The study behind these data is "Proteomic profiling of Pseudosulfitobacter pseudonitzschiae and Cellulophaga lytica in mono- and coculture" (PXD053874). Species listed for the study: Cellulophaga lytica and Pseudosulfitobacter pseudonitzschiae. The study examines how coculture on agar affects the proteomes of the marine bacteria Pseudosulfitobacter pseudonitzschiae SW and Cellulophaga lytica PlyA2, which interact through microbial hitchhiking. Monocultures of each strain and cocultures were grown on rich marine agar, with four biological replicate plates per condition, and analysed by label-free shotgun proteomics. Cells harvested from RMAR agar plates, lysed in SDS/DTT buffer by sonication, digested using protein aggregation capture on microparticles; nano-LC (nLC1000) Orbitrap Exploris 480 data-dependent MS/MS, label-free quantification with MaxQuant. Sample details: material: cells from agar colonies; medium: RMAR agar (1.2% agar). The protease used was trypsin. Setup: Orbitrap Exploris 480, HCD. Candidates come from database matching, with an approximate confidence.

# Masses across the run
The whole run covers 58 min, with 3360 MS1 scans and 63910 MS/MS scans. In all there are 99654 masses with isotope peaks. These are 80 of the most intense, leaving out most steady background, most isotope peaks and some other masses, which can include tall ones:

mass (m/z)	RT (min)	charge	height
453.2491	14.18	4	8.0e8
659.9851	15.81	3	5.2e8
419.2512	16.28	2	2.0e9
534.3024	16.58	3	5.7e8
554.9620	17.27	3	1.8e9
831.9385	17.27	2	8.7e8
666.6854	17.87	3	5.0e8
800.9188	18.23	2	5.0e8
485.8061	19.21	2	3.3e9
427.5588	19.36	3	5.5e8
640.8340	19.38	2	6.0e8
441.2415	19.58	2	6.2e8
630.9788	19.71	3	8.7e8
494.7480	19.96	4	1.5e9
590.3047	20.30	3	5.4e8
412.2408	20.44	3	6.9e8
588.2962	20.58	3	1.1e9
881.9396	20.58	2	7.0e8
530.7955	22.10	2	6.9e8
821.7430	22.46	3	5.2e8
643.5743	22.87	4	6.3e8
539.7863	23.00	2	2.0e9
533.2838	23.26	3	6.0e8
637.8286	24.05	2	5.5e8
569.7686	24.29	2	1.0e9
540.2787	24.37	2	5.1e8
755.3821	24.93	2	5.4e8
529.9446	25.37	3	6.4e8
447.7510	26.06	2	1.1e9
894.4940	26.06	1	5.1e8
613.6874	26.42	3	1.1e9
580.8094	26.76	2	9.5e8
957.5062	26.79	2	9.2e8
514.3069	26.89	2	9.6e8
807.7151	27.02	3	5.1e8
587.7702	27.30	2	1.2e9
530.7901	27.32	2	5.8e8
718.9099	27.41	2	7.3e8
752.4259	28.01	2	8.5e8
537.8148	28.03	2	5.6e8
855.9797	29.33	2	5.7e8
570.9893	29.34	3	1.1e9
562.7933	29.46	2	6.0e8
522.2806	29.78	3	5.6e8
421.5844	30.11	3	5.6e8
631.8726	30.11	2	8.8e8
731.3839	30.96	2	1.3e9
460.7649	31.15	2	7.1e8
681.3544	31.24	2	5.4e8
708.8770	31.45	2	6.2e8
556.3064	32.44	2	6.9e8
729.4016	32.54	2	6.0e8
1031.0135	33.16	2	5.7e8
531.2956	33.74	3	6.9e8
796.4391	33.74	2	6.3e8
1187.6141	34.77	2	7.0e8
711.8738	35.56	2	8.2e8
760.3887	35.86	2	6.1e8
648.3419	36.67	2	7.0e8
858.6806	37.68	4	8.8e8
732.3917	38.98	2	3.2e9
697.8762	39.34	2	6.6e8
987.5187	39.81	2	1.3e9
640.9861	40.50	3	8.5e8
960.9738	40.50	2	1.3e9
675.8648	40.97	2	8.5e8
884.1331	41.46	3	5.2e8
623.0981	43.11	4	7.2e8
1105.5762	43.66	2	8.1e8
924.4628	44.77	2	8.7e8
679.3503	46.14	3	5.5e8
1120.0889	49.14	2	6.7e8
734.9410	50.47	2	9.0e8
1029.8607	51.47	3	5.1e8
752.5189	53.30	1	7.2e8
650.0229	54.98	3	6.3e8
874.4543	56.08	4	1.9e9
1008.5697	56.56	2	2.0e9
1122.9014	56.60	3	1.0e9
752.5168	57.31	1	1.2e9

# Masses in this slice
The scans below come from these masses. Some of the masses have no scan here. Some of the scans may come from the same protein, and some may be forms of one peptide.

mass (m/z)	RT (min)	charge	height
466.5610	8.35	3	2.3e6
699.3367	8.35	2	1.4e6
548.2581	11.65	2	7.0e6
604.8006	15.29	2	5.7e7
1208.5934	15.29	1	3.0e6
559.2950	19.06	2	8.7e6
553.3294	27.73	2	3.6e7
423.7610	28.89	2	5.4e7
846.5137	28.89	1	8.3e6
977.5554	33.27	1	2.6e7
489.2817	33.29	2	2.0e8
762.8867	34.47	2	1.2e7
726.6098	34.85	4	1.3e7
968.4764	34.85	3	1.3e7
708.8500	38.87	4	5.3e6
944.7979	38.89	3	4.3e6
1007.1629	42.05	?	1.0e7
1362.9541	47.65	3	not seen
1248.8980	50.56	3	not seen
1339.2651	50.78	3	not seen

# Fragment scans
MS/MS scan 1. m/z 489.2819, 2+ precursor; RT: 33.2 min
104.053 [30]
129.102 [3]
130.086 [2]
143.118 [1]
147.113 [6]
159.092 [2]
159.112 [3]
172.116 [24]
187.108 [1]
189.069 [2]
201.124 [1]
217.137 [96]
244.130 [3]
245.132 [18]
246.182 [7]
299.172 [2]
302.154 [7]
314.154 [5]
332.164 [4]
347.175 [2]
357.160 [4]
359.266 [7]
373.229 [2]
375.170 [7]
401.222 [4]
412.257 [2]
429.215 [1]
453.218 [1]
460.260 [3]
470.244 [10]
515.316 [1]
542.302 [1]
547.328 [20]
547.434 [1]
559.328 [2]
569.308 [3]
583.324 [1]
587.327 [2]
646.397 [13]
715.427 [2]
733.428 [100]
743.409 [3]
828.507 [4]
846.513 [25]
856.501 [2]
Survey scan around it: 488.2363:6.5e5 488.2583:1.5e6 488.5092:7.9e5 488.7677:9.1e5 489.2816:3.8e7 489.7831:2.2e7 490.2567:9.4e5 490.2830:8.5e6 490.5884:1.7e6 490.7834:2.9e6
Ion assignments:
104.053 imm. M
129.102 y1-H2O
130.086 y1-NH3
147.113 y1
159.112 int SV-CO
187.108 int SV
189.069 int GM
201.124 int LS
217.137 a2
244.130 int SVG
245.132 b2
246.182 y2
302.154 int GML
314.154 b3-H2O
332.164 b3
359.266 y3
375.170 int SVGM
401.222 int VGML
470.244 b5-H2O
547.328 y5
646.397 y6
733.428 y7
828.507 y8-H2O
846.513 y8
Peptide matches:
* MLSVGMLVK, probability 99%

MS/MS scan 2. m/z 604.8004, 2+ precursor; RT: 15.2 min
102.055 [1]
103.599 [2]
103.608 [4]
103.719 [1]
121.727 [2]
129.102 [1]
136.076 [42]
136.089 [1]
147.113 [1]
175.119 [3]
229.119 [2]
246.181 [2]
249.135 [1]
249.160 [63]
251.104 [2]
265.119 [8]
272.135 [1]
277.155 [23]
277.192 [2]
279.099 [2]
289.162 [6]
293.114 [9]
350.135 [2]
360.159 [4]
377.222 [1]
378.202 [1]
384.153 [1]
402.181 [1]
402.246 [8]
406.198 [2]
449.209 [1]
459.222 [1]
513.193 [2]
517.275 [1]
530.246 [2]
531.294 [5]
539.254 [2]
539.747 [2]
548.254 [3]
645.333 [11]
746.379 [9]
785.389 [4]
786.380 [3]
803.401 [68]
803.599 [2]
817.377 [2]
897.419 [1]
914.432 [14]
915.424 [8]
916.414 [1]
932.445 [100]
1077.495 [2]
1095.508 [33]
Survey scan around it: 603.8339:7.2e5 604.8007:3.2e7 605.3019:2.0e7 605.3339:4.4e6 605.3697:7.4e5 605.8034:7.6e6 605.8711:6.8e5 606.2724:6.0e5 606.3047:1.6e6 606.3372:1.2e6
Ion assignments:
102.055 imm. E
136.076 imm. Y
175.119 y1
249.160 a2
265.119 int YE-CO
272.135 y2-NH3
277.155 b2
289.162 y2
293.114 int YE
350.135 int YEG
378.202 a3
402.246 y3
406.198 b3
531.294 y4
539.254 y9-H2O++
539.747 y9-NH3++
548.254 y9++
645.333 y5
746.379 y6
785.389 y7-H2O
786.380 y7-NH3
803.401 y7
914.432 y8-H2O
915.424 y8-NH3
932.445 y8
1077.495 y9-H2O
1095.508 y9
Peptide matches:
* IYEGTNEINR, probability 99%

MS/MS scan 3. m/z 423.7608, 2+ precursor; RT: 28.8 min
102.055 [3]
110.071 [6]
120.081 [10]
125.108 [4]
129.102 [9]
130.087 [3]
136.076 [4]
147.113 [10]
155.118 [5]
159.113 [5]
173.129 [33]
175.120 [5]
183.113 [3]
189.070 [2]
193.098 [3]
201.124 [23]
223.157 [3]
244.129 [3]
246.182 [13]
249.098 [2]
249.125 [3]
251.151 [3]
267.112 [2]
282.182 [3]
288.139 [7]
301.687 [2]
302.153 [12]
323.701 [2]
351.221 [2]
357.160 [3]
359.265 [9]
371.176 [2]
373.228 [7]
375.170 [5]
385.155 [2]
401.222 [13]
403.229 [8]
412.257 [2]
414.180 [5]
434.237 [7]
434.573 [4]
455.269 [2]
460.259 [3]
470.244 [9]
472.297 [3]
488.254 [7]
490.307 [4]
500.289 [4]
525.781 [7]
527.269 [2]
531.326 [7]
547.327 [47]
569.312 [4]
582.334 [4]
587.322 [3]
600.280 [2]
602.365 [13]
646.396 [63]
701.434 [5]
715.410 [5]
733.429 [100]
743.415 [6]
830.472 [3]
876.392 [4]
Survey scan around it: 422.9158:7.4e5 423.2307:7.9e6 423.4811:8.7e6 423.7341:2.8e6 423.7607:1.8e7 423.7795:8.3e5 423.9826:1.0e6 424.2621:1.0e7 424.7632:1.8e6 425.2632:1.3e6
Relative to scan 1, this peptide measures about 131.04 Da lighter. Shared peaks include that scan's y1, y2, y3, y5, y6 and y7. Moved by the same mass: scan 1's b3 to 201.124 (b2 here).
Ion assignments:
129.102 y1-H2O
130.087 y1-NH3
147.113 y1
173.129 a2
183.113 b2-H2O
189.070 int GM
201.124 b2
244.129 int SVG
246.182 y2
282.182 b3-H2O
288.139 int VGM
302.153 int GML
323.701 y6++
359.265 y3
375.170 int SVGM
401.222 int VGML
460.259 a5
470.244 b5-H2O
472.297 y4-H2O
488.254 b5
490.307 y4
547.327 y5
646.396 y6
733.429 y7
Peptide matches:
* LSVGMLVK, probability 99%

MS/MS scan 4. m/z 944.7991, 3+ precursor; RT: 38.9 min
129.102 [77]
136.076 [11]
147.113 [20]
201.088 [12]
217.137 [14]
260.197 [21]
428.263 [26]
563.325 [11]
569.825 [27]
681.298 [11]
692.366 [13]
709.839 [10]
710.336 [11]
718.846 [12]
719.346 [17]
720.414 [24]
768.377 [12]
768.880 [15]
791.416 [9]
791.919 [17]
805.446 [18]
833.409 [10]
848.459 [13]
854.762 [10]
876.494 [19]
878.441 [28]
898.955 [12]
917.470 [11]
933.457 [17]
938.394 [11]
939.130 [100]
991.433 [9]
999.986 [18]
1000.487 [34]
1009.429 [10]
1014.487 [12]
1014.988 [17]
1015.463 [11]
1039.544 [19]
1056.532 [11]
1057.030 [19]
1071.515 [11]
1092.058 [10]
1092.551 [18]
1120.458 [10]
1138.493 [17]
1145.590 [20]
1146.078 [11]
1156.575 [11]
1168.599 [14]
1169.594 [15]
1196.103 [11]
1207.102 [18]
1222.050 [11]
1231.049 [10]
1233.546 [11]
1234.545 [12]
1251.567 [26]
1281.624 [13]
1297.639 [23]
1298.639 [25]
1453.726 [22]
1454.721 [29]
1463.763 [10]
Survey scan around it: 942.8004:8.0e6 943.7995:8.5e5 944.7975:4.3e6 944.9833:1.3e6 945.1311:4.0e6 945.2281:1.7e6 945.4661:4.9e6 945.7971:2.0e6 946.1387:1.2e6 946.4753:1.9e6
Ion assignments:
129.102 y1-H2O
136.076 imm. Y
147.113 y1
201.088 b2
260.197 y2
563.325 y5
681.298 b7
692.366 y6
709.839 b14-H2O++
710.336 b14-NH3++
718.846 b14++
719.346 b14++ 13C
768.377 b15++
768.880 b15++ 13C
791.416 y14++
805.446 y7
876.494 y8
938.394 b9
939.130 precursor-NH3+++
991.433 b10-H2O
1009.429 b10
1014.487 b19++
1014.988 b19++ 13C
1039.544 y9
1120.458 b11-H2O
1138.493 b11
1168.599 y10
1169.594 y10 13C
1222.050 b23-NH3++
1233.546 b12-H2O
1234.545 b12-NH3
1251.567 b12
1297.639 y11
1298.639 y11 13C
1453.726 y13
1454.721 y13 13C
Peptide matches:
* EAAGNTHQEAELKGVEEYAIECSILK, probability 90%

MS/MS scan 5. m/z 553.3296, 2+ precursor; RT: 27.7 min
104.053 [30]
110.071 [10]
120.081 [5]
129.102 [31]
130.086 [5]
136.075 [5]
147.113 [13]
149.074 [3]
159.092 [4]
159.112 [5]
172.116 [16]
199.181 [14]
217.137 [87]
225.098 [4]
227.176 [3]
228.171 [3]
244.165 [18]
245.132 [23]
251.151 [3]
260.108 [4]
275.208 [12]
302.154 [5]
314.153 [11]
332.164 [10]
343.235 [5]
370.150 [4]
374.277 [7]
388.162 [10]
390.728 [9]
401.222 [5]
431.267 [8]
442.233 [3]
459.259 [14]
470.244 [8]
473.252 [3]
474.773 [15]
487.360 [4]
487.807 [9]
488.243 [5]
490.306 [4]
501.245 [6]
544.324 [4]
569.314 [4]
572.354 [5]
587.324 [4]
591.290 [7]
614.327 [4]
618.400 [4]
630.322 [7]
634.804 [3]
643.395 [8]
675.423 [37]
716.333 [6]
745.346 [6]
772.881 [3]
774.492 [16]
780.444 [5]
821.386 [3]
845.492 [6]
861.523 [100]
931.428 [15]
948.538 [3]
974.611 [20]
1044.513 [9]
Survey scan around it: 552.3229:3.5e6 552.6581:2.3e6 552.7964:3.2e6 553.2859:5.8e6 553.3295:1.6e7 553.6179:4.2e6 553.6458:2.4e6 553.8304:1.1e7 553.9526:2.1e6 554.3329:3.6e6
Against scan 1, the neutral mass is about 128.10 Da heavier. The peaks in common include that scan's b2, b3 and y1. Shifted by that mass: that scan's y2 to 374.277 (y3 here), y3 to 487.360 (y4 here), y5 to 675.423 (y6 here), y6 to 774.492 (y7 here), y7 to 861.523 (y8 here).
Ion assignments:
104.053 imm. M
129.102 y1-H2O
130.086 y1-NH3
147.113 y1
217.137 a2
228.171 int VK
245.132 b2
275.208 y2
302.154 int GML
314.153 b3-H2O
332.164 b3
374.277 y3
401.222 int VGML
431.267 y8++
470.244 b5-H2O
487.360 y4
487.807 y9++
544.324 precursor-H2O++
618.400 y5
675.423 y6
774.492 y7
861.523 y8
974.611 y9
Peptide matches:
* MLSVGMLVKK, probability 99%
Another precursor seems to contribute: ILYSHLWDGNPNTK (3+, m/z 553.29): b2 227.176, y4 459.259, b5 614.327, y6 630.322, y7 745.346, y8 931.428, y9 1044.513

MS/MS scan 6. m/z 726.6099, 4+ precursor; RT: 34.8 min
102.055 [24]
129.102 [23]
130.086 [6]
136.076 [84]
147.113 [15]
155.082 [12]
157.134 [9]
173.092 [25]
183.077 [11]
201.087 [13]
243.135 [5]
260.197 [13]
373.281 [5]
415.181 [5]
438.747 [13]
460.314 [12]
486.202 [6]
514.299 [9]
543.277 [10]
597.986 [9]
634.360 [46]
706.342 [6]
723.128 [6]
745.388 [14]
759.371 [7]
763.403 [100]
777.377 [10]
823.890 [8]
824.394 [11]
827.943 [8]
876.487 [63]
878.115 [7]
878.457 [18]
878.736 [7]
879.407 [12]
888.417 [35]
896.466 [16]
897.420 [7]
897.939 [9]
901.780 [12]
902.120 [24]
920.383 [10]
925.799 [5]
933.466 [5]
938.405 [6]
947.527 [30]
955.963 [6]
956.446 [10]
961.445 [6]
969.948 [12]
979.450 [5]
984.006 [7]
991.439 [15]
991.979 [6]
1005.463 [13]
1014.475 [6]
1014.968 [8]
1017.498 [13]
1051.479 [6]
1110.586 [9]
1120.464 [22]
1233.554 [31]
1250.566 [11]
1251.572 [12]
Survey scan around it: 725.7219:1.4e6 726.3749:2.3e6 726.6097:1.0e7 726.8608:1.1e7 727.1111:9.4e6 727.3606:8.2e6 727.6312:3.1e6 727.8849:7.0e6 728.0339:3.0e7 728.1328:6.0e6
Compared with scan 4, the neutral mass is about 71.04 Da heavier. The peaks in common include that scan's b2, b9, b12, b19++, y1 and y2. Moved by the same mass: scan 4's y5 to 634.360, y6 to 763.403, y7 to 876.487, y8 to 947.527, y9 to 1110.586.
Ion assignments:
102.055 a1
129.102 y1-H2O
130.086 y1-NH3
136.076 imm. Y
147.113 y1
173.092 a2
183.077 b2-H2O
201.087 b2
243.135 int EL
260.197 y2
373.281 y3
415.181 int GVEE
438.747 y7++
460.314 y4
634.360 y5
745.388 y6-H2O
759.371 b15-H2O++
763.403 y6
823.890 b16-H2O++
824.394 b16-NH3++
876.487 y7
888.417 b17-H2O++
897.420 b17++
901.780 y24+++
902.120 y24+++ 13C
920.383 b9-H2O
938.405 b9
947.527 y8
969.948 b18-H2O++
1005.463 b19-H2O++
1014.475 b19++
1014.968 b19++ 13C
1110.586 y9
1120.464 b11-H2O
1233.554 b12-H2O
1251.572 b12
Peptide matches:
* EAAGNTHQEAELKGVEEYAIEC[+71.0371]SILK, probability 90%

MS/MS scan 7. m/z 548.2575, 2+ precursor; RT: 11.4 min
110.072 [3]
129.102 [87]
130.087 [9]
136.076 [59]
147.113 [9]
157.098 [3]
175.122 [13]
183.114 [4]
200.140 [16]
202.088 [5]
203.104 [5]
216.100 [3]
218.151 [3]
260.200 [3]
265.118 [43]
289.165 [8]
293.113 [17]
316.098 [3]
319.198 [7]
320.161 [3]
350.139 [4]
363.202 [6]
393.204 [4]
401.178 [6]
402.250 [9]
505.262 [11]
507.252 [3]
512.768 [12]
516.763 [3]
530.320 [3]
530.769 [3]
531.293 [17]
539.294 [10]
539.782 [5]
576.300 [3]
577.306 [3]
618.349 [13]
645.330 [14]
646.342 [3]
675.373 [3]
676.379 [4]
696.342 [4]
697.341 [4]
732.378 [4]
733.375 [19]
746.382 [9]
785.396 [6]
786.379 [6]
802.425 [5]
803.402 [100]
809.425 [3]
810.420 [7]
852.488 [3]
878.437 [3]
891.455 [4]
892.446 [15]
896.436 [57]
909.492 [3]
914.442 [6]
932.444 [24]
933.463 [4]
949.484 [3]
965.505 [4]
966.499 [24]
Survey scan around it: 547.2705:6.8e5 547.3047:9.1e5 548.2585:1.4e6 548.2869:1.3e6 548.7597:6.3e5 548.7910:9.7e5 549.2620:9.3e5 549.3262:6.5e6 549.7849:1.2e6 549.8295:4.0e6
Relative to scan 2, the neutral mass is about 113.09 Da lighter. The peaks in common include scan 2's y1, y2, y3, y4, y5, y6, y7 and y8. Moved by the same mass: that scan's b3 to 293.113 (b2 here).
Ion assignments:
136.076 imm. Y
175.122 y1
216.100 int TN
265.118 a2
289.165 y2
293.113 b2
350.139 b3
393.204 y7-H2O++
402.250 y3
531.293 y4
645.330 y5
746.382 y6
785.396 y7-H2O
786.379 y7-NH3
803.402 y7
914.442 y8-H2O
932.444 y8
Peptide matches:
* YEGTNEINR, probability 99%

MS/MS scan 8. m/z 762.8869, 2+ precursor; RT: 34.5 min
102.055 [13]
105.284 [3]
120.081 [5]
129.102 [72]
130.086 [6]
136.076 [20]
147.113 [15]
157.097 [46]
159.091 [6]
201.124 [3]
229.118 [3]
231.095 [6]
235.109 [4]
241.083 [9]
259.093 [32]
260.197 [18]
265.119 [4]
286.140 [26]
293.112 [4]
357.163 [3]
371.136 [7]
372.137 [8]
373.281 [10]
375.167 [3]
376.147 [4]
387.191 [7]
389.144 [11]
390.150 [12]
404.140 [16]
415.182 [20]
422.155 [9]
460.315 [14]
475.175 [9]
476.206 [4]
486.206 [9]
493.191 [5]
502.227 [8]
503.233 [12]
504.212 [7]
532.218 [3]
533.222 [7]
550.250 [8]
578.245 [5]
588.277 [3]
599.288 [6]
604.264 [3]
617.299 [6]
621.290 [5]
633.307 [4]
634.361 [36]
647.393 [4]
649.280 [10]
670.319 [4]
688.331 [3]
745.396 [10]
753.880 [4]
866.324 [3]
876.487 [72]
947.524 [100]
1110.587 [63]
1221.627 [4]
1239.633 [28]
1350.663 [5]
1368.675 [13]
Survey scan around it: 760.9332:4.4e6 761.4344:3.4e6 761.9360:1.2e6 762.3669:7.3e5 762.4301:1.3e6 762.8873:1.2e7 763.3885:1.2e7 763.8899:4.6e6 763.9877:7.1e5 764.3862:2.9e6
Compared with scan 6, this peptide measures about 1378.65 Da lighter. The peaks in common include that scan's y1, y2, y3, y4, y5, y7, y8 and y9.
Ion assignments:
102.055 imm. E
129.102 a2
130.086 y1-NH3
136.076 imm. Y
147.113 y1
157.097 b2
201.124 int SI
229.118 int VE
235.109 int YA
241.083 int EE-H2O
259.093 int EE
260.197 y2
265.119 int EY-CO
286.140 b3
293.112 int EY
373.281 y3
375.167 int C[+71.0371]SI
387.191 a4
415.182 b4
422.155 int EEY
460.315 y4
493.191 int EEYA
504.212 int IEC[+71.0371]S
550.250 a5
578.245 b5
621.290 a6
634.361 y5
649.280 b6
745.396 y6-H2O
753.880 precursor-H2O++
876.487 y7
947.524 y8
1110.587 y9
1221.627 y10-H2O
1239.633 y10
1350.663 y11-H2O
1368.675 y11
Peptide matches:
* GVEEYAIEC[+71.0371]SILK, probability 90%

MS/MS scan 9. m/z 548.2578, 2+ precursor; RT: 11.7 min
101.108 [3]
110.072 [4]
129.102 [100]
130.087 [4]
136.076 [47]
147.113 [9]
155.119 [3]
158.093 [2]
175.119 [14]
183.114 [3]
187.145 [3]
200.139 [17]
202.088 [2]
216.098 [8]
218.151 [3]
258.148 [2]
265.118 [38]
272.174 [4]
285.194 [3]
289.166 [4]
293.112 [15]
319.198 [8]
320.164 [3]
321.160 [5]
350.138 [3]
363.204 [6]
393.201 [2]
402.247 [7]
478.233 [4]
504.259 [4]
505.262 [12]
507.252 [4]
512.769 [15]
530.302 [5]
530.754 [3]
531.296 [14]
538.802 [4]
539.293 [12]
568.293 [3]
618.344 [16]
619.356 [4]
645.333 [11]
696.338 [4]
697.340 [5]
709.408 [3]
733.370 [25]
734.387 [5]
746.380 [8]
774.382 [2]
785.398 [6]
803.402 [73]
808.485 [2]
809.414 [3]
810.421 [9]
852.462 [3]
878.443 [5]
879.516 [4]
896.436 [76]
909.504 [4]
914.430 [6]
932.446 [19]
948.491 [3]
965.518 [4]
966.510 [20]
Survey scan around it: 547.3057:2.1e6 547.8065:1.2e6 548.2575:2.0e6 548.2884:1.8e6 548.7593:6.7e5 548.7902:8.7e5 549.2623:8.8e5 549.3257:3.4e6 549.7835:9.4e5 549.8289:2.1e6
The same precursor as scan 7 and at about the same time. The peaks in common include that scan's b3, y1, y2, y3, y5, y6, y7 and y8.
Ion assignments:
136.076 imm. Y
158.093 y1-NH3
175.119 y1
265.118 a2
289.166 y2
293.112 b2
350.138 b3
393.201 y7-H2O++
402.247 y3
645.333 y5
746.380 y6
785.398 y7-H2O
803.402 y7
914.430 y8-H2O
932.446 y8
Peptide matches:
* YEGTNEINR, probability 99%

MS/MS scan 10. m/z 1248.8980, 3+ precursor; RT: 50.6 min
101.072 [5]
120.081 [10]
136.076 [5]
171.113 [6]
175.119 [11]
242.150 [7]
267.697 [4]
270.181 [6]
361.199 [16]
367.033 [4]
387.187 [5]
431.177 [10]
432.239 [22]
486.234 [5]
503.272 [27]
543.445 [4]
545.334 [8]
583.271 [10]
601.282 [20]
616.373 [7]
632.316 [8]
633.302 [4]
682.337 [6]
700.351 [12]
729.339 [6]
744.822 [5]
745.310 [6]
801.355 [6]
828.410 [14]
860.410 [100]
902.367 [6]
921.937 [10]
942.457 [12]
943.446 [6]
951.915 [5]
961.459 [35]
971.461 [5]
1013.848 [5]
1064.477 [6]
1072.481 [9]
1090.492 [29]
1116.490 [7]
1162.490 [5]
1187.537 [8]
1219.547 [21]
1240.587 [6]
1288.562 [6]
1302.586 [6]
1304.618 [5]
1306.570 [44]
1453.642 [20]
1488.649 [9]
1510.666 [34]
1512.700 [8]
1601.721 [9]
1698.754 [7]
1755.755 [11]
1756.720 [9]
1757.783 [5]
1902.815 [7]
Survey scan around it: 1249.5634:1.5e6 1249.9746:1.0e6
Ion assignments:
101.072 imm. Q
120.081 imm. F
171.113 b2
175.119 y1
242.150 int IQ
270.181 b3
361.199 y2
387.187 int AVSE
431.177 int VSED
432.239 y3
503.272 y4
583.271 b6-H2O
601.282 b6
632.316 y5
682.337 b7-H2O
700.351 b7
828.410 b8
860.410 y7
942.457 b9
943.446 y8-H2O
951.915 y17++
961.459 y8
1072.481 y19++
1090.492 y9
1116.490 b10
1187.537 b11
1219.547 y10
1288.562 y11-H2O
1302.586 b12
1306.570 y11
1453.642 y12
1488.649 b14
1510.666 y13
1601.721 b15
1698.754 y15
1755.755 y16
1902.815 y17
Peptide matches:
* VAVSEDVQNC[+71.0371]ADEGIQIFGGMGFSEETPMEAAWR, probability 90%

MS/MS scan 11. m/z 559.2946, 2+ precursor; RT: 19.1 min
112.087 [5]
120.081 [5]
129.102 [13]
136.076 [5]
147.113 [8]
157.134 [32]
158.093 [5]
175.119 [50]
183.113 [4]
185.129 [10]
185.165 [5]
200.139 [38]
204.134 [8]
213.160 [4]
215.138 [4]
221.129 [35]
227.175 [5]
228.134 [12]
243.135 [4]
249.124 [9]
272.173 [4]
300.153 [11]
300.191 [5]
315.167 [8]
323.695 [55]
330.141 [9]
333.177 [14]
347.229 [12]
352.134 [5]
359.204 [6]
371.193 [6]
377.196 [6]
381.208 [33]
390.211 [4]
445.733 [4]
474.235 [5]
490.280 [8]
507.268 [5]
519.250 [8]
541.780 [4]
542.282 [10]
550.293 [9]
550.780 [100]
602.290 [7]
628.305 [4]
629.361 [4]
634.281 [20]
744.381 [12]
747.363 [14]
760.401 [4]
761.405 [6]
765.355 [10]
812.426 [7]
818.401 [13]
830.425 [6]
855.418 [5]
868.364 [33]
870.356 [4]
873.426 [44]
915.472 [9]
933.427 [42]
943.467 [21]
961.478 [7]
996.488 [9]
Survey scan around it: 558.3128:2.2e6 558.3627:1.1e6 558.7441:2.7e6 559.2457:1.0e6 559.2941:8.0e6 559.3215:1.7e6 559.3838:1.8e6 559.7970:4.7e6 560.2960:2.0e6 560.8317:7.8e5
Ion assignments:
112.087 imm. R-NH3
158.093 y1-NH3
175.119 y1
200.139 a2
215.138 int IE-CO
228.134 b2
243.135 int IE
323.695 y5++
377.196 y3
381.208 y6++
445.733 y7++
490.280 y4
550.293 precursor-H2O++
550.780 precursor-NH3++
628.305 b5
629.361 y5-NH3
744.381 y6-NH3
761.405 y6
812.426 b7
873.426 y7-NH3
915.472 a8
943.467 b8
Peptide matches:
* NIEDRIAMR, probability 99%
Another precursor seems to contribute: AIDALDEAGSR (2+, m/z 559.28): b2 185.129, b3 300.153, b4 371.193, y4 390.211, y5 519.250, y6 634.281, y7 747.363, y8 818.401, y9 933.427

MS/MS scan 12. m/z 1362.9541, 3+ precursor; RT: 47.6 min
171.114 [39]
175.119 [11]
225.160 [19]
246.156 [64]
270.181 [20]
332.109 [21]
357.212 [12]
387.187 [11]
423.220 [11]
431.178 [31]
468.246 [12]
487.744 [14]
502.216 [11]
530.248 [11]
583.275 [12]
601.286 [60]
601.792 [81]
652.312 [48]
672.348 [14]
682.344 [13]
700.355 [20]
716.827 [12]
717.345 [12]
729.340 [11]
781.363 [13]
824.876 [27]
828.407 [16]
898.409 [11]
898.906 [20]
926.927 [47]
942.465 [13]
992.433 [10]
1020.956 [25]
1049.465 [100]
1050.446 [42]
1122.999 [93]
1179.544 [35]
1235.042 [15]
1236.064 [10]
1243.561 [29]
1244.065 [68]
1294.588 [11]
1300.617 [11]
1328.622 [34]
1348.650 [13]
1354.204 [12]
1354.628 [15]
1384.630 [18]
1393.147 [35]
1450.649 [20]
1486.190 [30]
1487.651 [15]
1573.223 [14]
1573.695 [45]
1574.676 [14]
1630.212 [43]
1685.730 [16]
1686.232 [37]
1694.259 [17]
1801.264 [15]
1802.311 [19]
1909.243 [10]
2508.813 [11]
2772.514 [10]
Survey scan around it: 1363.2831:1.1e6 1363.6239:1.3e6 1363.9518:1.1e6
Against scan 10, this peptide measures about 342.17 Da heavier. Shared peaks include scan 10's b2, b3, b6, b7, b8, b9 and y1. Moved by the same mass, divided by the ion's charge: scan 10's y17++ to 1122.999 (y20++ here), y19++ to 1243.561 (y22++ here).
Ion assignments:
171.114 b2
175.119 y1
246.156 y2
270.181 b3
332.109 int SED
357.212 b4
387.187 int AVSE
423.220 y7++
431.178 int VSED
468.246 b5-H2O
487.744 y8++
583.275 b6-H2O
601.286 b6
601.792 y10++
652.312 y11++
682.344 b7-H2O
700.355 b7
716.827 y12++
781.363 y13++
824.876 y14++
828.407 b8
898.409 y15++
898.906 y15++ 13C
926.927 y16++
942.465 b9
992.433 y17++
1020.956 y18++
1049.465 y19++
1122.999 y20++
1179.544 y21++
1235.042 y22-NH3++
1243.561 y22++
1244.065 y22++ 13C
1328.622 y24++
1384.630 y25-NH3++
1393.147 y25++
1450.649 y26++
1486.190 y27++
1573.223 y28++
1630.212 y29++
1685.730 y30-NH3++
1686.232 y30-NH3++ 13C
1694.259 y30++
1801.264 y32++
Peptide matches:
* VAVSEDVQNC[+71.0371]ADEGIQIFGGMGFSEETPMEAAWRDAR, probability 90%

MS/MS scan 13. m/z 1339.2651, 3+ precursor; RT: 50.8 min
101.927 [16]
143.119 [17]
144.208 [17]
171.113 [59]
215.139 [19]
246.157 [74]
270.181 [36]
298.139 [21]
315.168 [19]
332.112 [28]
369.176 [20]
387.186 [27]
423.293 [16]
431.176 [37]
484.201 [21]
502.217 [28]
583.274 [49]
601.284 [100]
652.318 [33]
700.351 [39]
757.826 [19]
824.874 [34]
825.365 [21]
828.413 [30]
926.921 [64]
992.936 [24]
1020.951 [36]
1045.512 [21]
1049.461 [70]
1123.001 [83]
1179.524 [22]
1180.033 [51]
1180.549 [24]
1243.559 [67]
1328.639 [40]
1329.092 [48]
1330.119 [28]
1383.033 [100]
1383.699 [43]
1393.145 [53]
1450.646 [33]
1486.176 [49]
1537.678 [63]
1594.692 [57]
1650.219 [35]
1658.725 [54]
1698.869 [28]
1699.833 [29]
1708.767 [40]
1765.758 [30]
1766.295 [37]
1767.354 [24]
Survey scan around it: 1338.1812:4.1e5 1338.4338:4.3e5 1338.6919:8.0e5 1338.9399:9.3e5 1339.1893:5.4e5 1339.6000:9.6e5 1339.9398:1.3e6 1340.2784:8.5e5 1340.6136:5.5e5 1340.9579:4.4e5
Against scan 12, this peptide measures about 71.07 Da lighter. The peaks in common include scan 12's y19++, y20++, y21++, y22++, y24++, y25++, y26++ and y27++. Shifted by that mass, divided by the ion's charge: that scan's y28++ to 1537.678, y29++ to 1594.692, y32++ to 1765.758.
Ion assignments:
143.119 a2
171.113 b2
246.157 y2
270.181 b3
332.112 int SED
387.186 int AVSE
431.176 int VSED
583.274 b6-H2O
601.284 b6
652.318 y11++
700.351 b7
824.874 y14++
828.413 b8
926.921 y16++
1020.951 y18++
1049.461 y19++
1123.001 y20++
1179.524 y21++
1180.033 y21++ 13C
1243.559 y22++
1328.639 y24++
1393.145 y25++
1450.646 y26++
1486.176 y27++
1537.678 y28++
1594.692 y29++
1650.219 y30-NH3++
1658.725 b16
1765.758 y32++
Peptide matches:
* VAVSEDVQNCADEGIQIFGGMGFSEETPMEAAWRDAR, probability 90%

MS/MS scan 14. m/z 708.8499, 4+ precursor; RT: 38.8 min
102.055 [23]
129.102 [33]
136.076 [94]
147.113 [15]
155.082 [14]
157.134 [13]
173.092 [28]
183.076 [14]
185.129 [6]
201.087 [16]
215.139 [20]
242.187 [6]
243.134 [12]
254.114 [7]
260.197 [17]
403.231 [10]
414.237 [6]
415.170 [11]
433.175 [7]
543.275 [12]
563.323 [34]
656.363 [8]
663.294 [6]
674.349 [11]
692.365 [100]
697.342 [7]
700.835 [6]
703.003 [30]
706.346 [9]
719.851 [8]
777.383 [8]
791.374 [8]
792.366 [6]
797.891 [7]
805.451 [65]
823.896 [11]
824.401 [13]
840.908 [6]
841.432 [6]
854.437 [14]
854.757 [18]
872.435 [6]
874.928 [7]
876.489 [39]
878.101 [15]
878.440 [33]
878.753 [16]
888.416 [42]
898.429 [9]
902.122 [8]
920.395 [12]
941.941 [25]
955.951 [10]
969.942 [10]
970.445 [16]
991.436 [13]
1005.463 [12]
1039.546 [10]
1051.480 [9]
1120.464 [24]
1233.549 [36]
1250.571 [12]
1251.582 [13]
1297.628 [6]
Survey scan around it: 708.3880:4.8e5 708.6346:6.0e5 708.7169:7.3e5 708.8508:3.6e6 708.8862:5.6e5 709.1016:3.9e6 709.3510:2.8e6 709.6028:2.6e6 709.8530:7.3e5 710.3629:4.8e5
Same neutral mass as scan 4, in a different charge state and at about the same time. Recurring here: that scan's y1, y2, y5, y6, y7, y8, y9 and y11.
Ion assignments:
102.055 a1
129.102 y1-H2O
136.076 imm. Y
147.113 y1
157.134 int AI-CO
173.092 a2
183.076 b2-H2O
185.129 int AI
201.087 b2
215.139 int EL-CO
242.187 y2-H2O
243.134 int EL
254.114 b3-H2O
260.197 y2
403.231 y7++
414.237 int KGVE
433.175 int IECS
563.323 y5
663.294 b7-H2O
674.349 y6-H2O
692.365 y6
805.451 y7
823.896 b16-H2O++
824.401 b16-H2O++ 13C
876.489 y8
878.101 y24+++
878.440 y24+++ 13C
888.416 b17-H2O++
920.395 b9-H2O
969.942 b18-H2O++
970.445 b18-NH3++
991.436 b10-H2O
1005.463 b19-H2O++
1039.546 y9
1120.464 b11-H2O
1233.549 b12-H2O
1297.628 y11
Peptide matches:
* EAAGNTHQEAELKGVEEYAIECSILK, probability 90%

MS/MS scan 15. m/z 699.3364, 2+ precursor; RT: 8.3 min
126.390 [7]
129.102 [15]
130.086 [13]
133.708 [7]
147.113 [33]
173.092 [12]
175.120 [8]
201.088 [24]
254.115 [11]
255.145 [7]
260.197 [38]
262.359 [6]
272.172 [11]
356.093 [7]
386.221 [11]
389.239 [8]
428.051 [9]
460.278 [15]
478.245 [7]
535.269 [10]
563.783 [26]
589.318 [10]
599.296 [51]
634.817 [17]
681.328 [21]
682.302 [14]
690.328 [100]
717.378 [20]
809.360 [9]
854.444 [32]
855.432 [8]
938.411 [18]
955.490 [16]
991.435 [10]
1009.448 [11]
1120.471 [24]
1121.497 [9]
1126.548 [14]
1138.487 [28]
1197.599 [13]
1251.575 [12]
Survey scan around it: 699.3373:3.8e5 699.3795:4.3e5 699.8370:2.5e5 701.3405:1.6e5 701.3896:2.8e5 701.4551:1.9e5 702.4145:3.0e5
Against scan 14, the neutral mass is about 1434.71 Da lighter. Shared peaks include that scan's b2, y1 and y2.
Ion assignments:
129.102 y1-H2O
130.086 y1-NH3
147.113 y1
173.092 a2
201.088 b2
254.115 b3-H2O
260.197 y2
389.239 y3
460.278 y4
478.245 y8++
535.269 y9++
563.783 y10++
589.318 y5
599.296 y11++
634.817 y12++
690.328 precursor-H2O++
717.378 y6
809.360 b8
854.444 y7
938.411 b9
955.490 y8
991.435 b10-H2O
1009.448 b10
1120.471 b11-H2O
1126.548 y10
1138.487 b11
1197.599 y11
1251.575 b12
Peptide matches:
* EAAGNTHQEAELK, probability 99%

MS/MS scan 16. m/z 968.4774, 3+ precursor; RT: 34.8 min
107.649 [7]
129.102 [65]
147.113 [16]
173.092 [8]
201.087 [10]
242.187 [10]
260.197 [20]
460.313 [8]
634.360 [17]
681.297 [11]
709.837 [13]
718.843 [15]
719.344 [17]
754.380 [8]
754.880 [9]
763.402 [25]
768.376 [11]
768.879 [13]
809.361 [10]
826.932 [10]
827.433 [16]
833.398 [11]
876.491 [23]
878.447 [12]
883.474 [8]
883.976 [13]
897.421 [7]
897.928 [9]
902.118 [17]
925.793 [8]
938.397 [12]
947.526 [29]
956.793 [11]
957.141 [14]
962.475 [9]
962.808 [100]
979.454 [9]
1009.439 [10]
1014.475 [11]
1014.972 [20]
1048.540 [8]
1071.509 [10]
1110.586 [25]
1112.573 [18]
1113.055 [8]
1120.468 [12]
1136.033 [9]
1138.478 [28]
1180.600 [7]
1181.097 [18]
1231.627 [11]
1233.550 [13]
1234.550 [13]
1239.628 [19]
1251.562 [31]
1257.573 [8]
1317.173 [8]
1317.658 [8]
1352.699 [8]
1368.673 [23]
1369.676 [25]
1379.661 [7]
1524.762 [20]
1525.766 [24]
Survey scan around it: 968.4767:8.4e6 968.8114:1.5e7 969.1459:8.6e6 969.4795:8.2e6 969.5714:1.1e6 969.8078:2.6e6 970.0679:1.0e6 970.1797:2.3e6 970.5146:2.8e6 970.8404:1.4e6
The same neutral mass as scan 6, in a different charge state and at about the same time. Shared peaks include scan 6's y1, y2, y4, y5, y6, y7, y8 and y9.
Ion assignments:
129.102 y1-H2O
147.113 y1
173.092 a2
201.087 b2
242.187 y2-H2O
260.197 y2
460.313 y4
634.360 y5
681.297 b7
709.837 b14-H2O++
718.843 b14++
719.344 b14++ 13C
754.380 y13-NH3++
754.880 y13-NH3++ 13C
763.402 y6
768.376 b15++
768.879 b15++ 13C
809.361 b8
826.932 y14++
827.433 y14++ 13C
876.491 y7
883.474 y15++
883.976 y15++ 13C
897.421 b17++
897.928 b17++ 13C
938.397 b9
947.526 y8
962.475 precursor-H2O+++
962.808 precursor-NH3+++
1009.439 b10
1014.475 b19++
1014.972 b19++ 13C
1110.586 y9
1120.468 b11-H2O
1138.478 b11
1180.600 y20++
1181.097 y20++ 13C
1233.550 b12-H2O
1234.550 b12-H2O 13C
1239.628 y10
1251.562 b12
1368.673 y11
1369.676 y11 13C
1379.661 b13
1524.762 y13
1525.766 y13 13C
Peptide matches:
* EAAGNTHQEAELKGVEEYAIEC[+71.0371]SILK, probability 90%

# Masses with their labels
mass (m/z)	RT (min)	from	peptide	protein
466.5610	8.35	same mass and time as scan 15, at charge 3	EAAGNTHQEAELK	Butyryl-CoA dehydrogenase (F0RIL6)
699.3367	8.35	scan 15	EAAGNTHQEAELK	Butyryl-CoA dehydrogenase (F0RIL6)
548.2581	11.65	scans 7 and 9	YEGTNEINR	Butyryl-CoA dehydrogenase (F0RIL6)
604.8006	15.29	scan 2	IYEGTNEINR	Butyryl-CoA dehydrogenase (F0RIL6)
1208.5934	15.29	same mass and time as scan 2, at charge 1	IYEGTNEINR	Butyryl-CoA dehydrogenase (F0RIL6)
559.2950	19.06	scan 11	NIEDRIAMR	Butyryl-CoA dehydrogenase (F0RIL6)
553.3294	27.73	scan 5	MLSVGMLVKK	Butyryl-CoA dehydrogenase (F0RIL6)
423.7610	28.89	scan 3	LSVGMLVK	Butyryl-CoA dehydrogenase (F0RIL6)
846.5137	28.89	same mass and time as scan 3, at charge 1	LSVGMLVK	Butyryl-CoA dehydrogenase (F0RIL6)
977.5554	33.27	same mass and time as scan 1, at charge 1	MLSVGMLVK	Butyryl-CoA dehydrogenase (F0RIL6)
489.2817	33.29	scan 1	MLSVGMLVK	Butyryl-CoA dehydrogenase (F0RIL6)
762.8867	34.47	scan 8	GVEEYAIEC[+71.0371]SILK	Butyryl-CoA dehydrogenase (F0RIL6)
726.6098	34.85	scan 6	EAAGNTHQEAELKGVEEYAIEC[+71.0371]SILK	Butyryl-CoA dehydrogenase (F0RIL6)
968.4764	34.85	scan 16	EAAGNTHQEAELKGVEEYAIEC[+71.0371]SILK	Butyryl-CoA dehydrogenase (F0RIL6)
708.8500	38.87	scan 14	EAAGNTHQEAELKGVEEYAIECSILK	Butyryl-CoA dehydrogenase (F0RIL6)
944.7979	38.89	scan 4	EAAGNTHQEAELKGVEEYAIECSILK	Butyryl-CoA dehydrogenase (F0RIL6)
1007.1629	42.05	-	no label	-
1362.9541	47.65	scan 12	VAVSEDVQNC[+71.0371]ADEGIQIFGGMGFSEETPMEAAWRDAR	Butyryl-CoA dehydrogenase (F0RIL6)
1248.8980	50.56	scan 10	VAVSEDVQNC[+71.0371]ADEGIQIFGGMGFSEETPMEAAWR	Butyryl-CoA dehydrogenase (F0RIL6)
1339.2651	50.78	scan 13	VAVSEDVQNCADEGIQIFGGMGFSEETPMEAAWRDAR	Butyryl-CoA dehydrogenase (F0RIL6)

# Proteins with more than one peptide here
- Scans 1, 2, 3, 4, 5, 6, 7, 8, 9, 10, 11, 12, 13, 14, 15 and 16: 11 peptides of Butyryl-CoA dehydrogenase (Celly_2543, F0RIL6). These scans cover residues 333-404 and 408-427 of its 602 residues.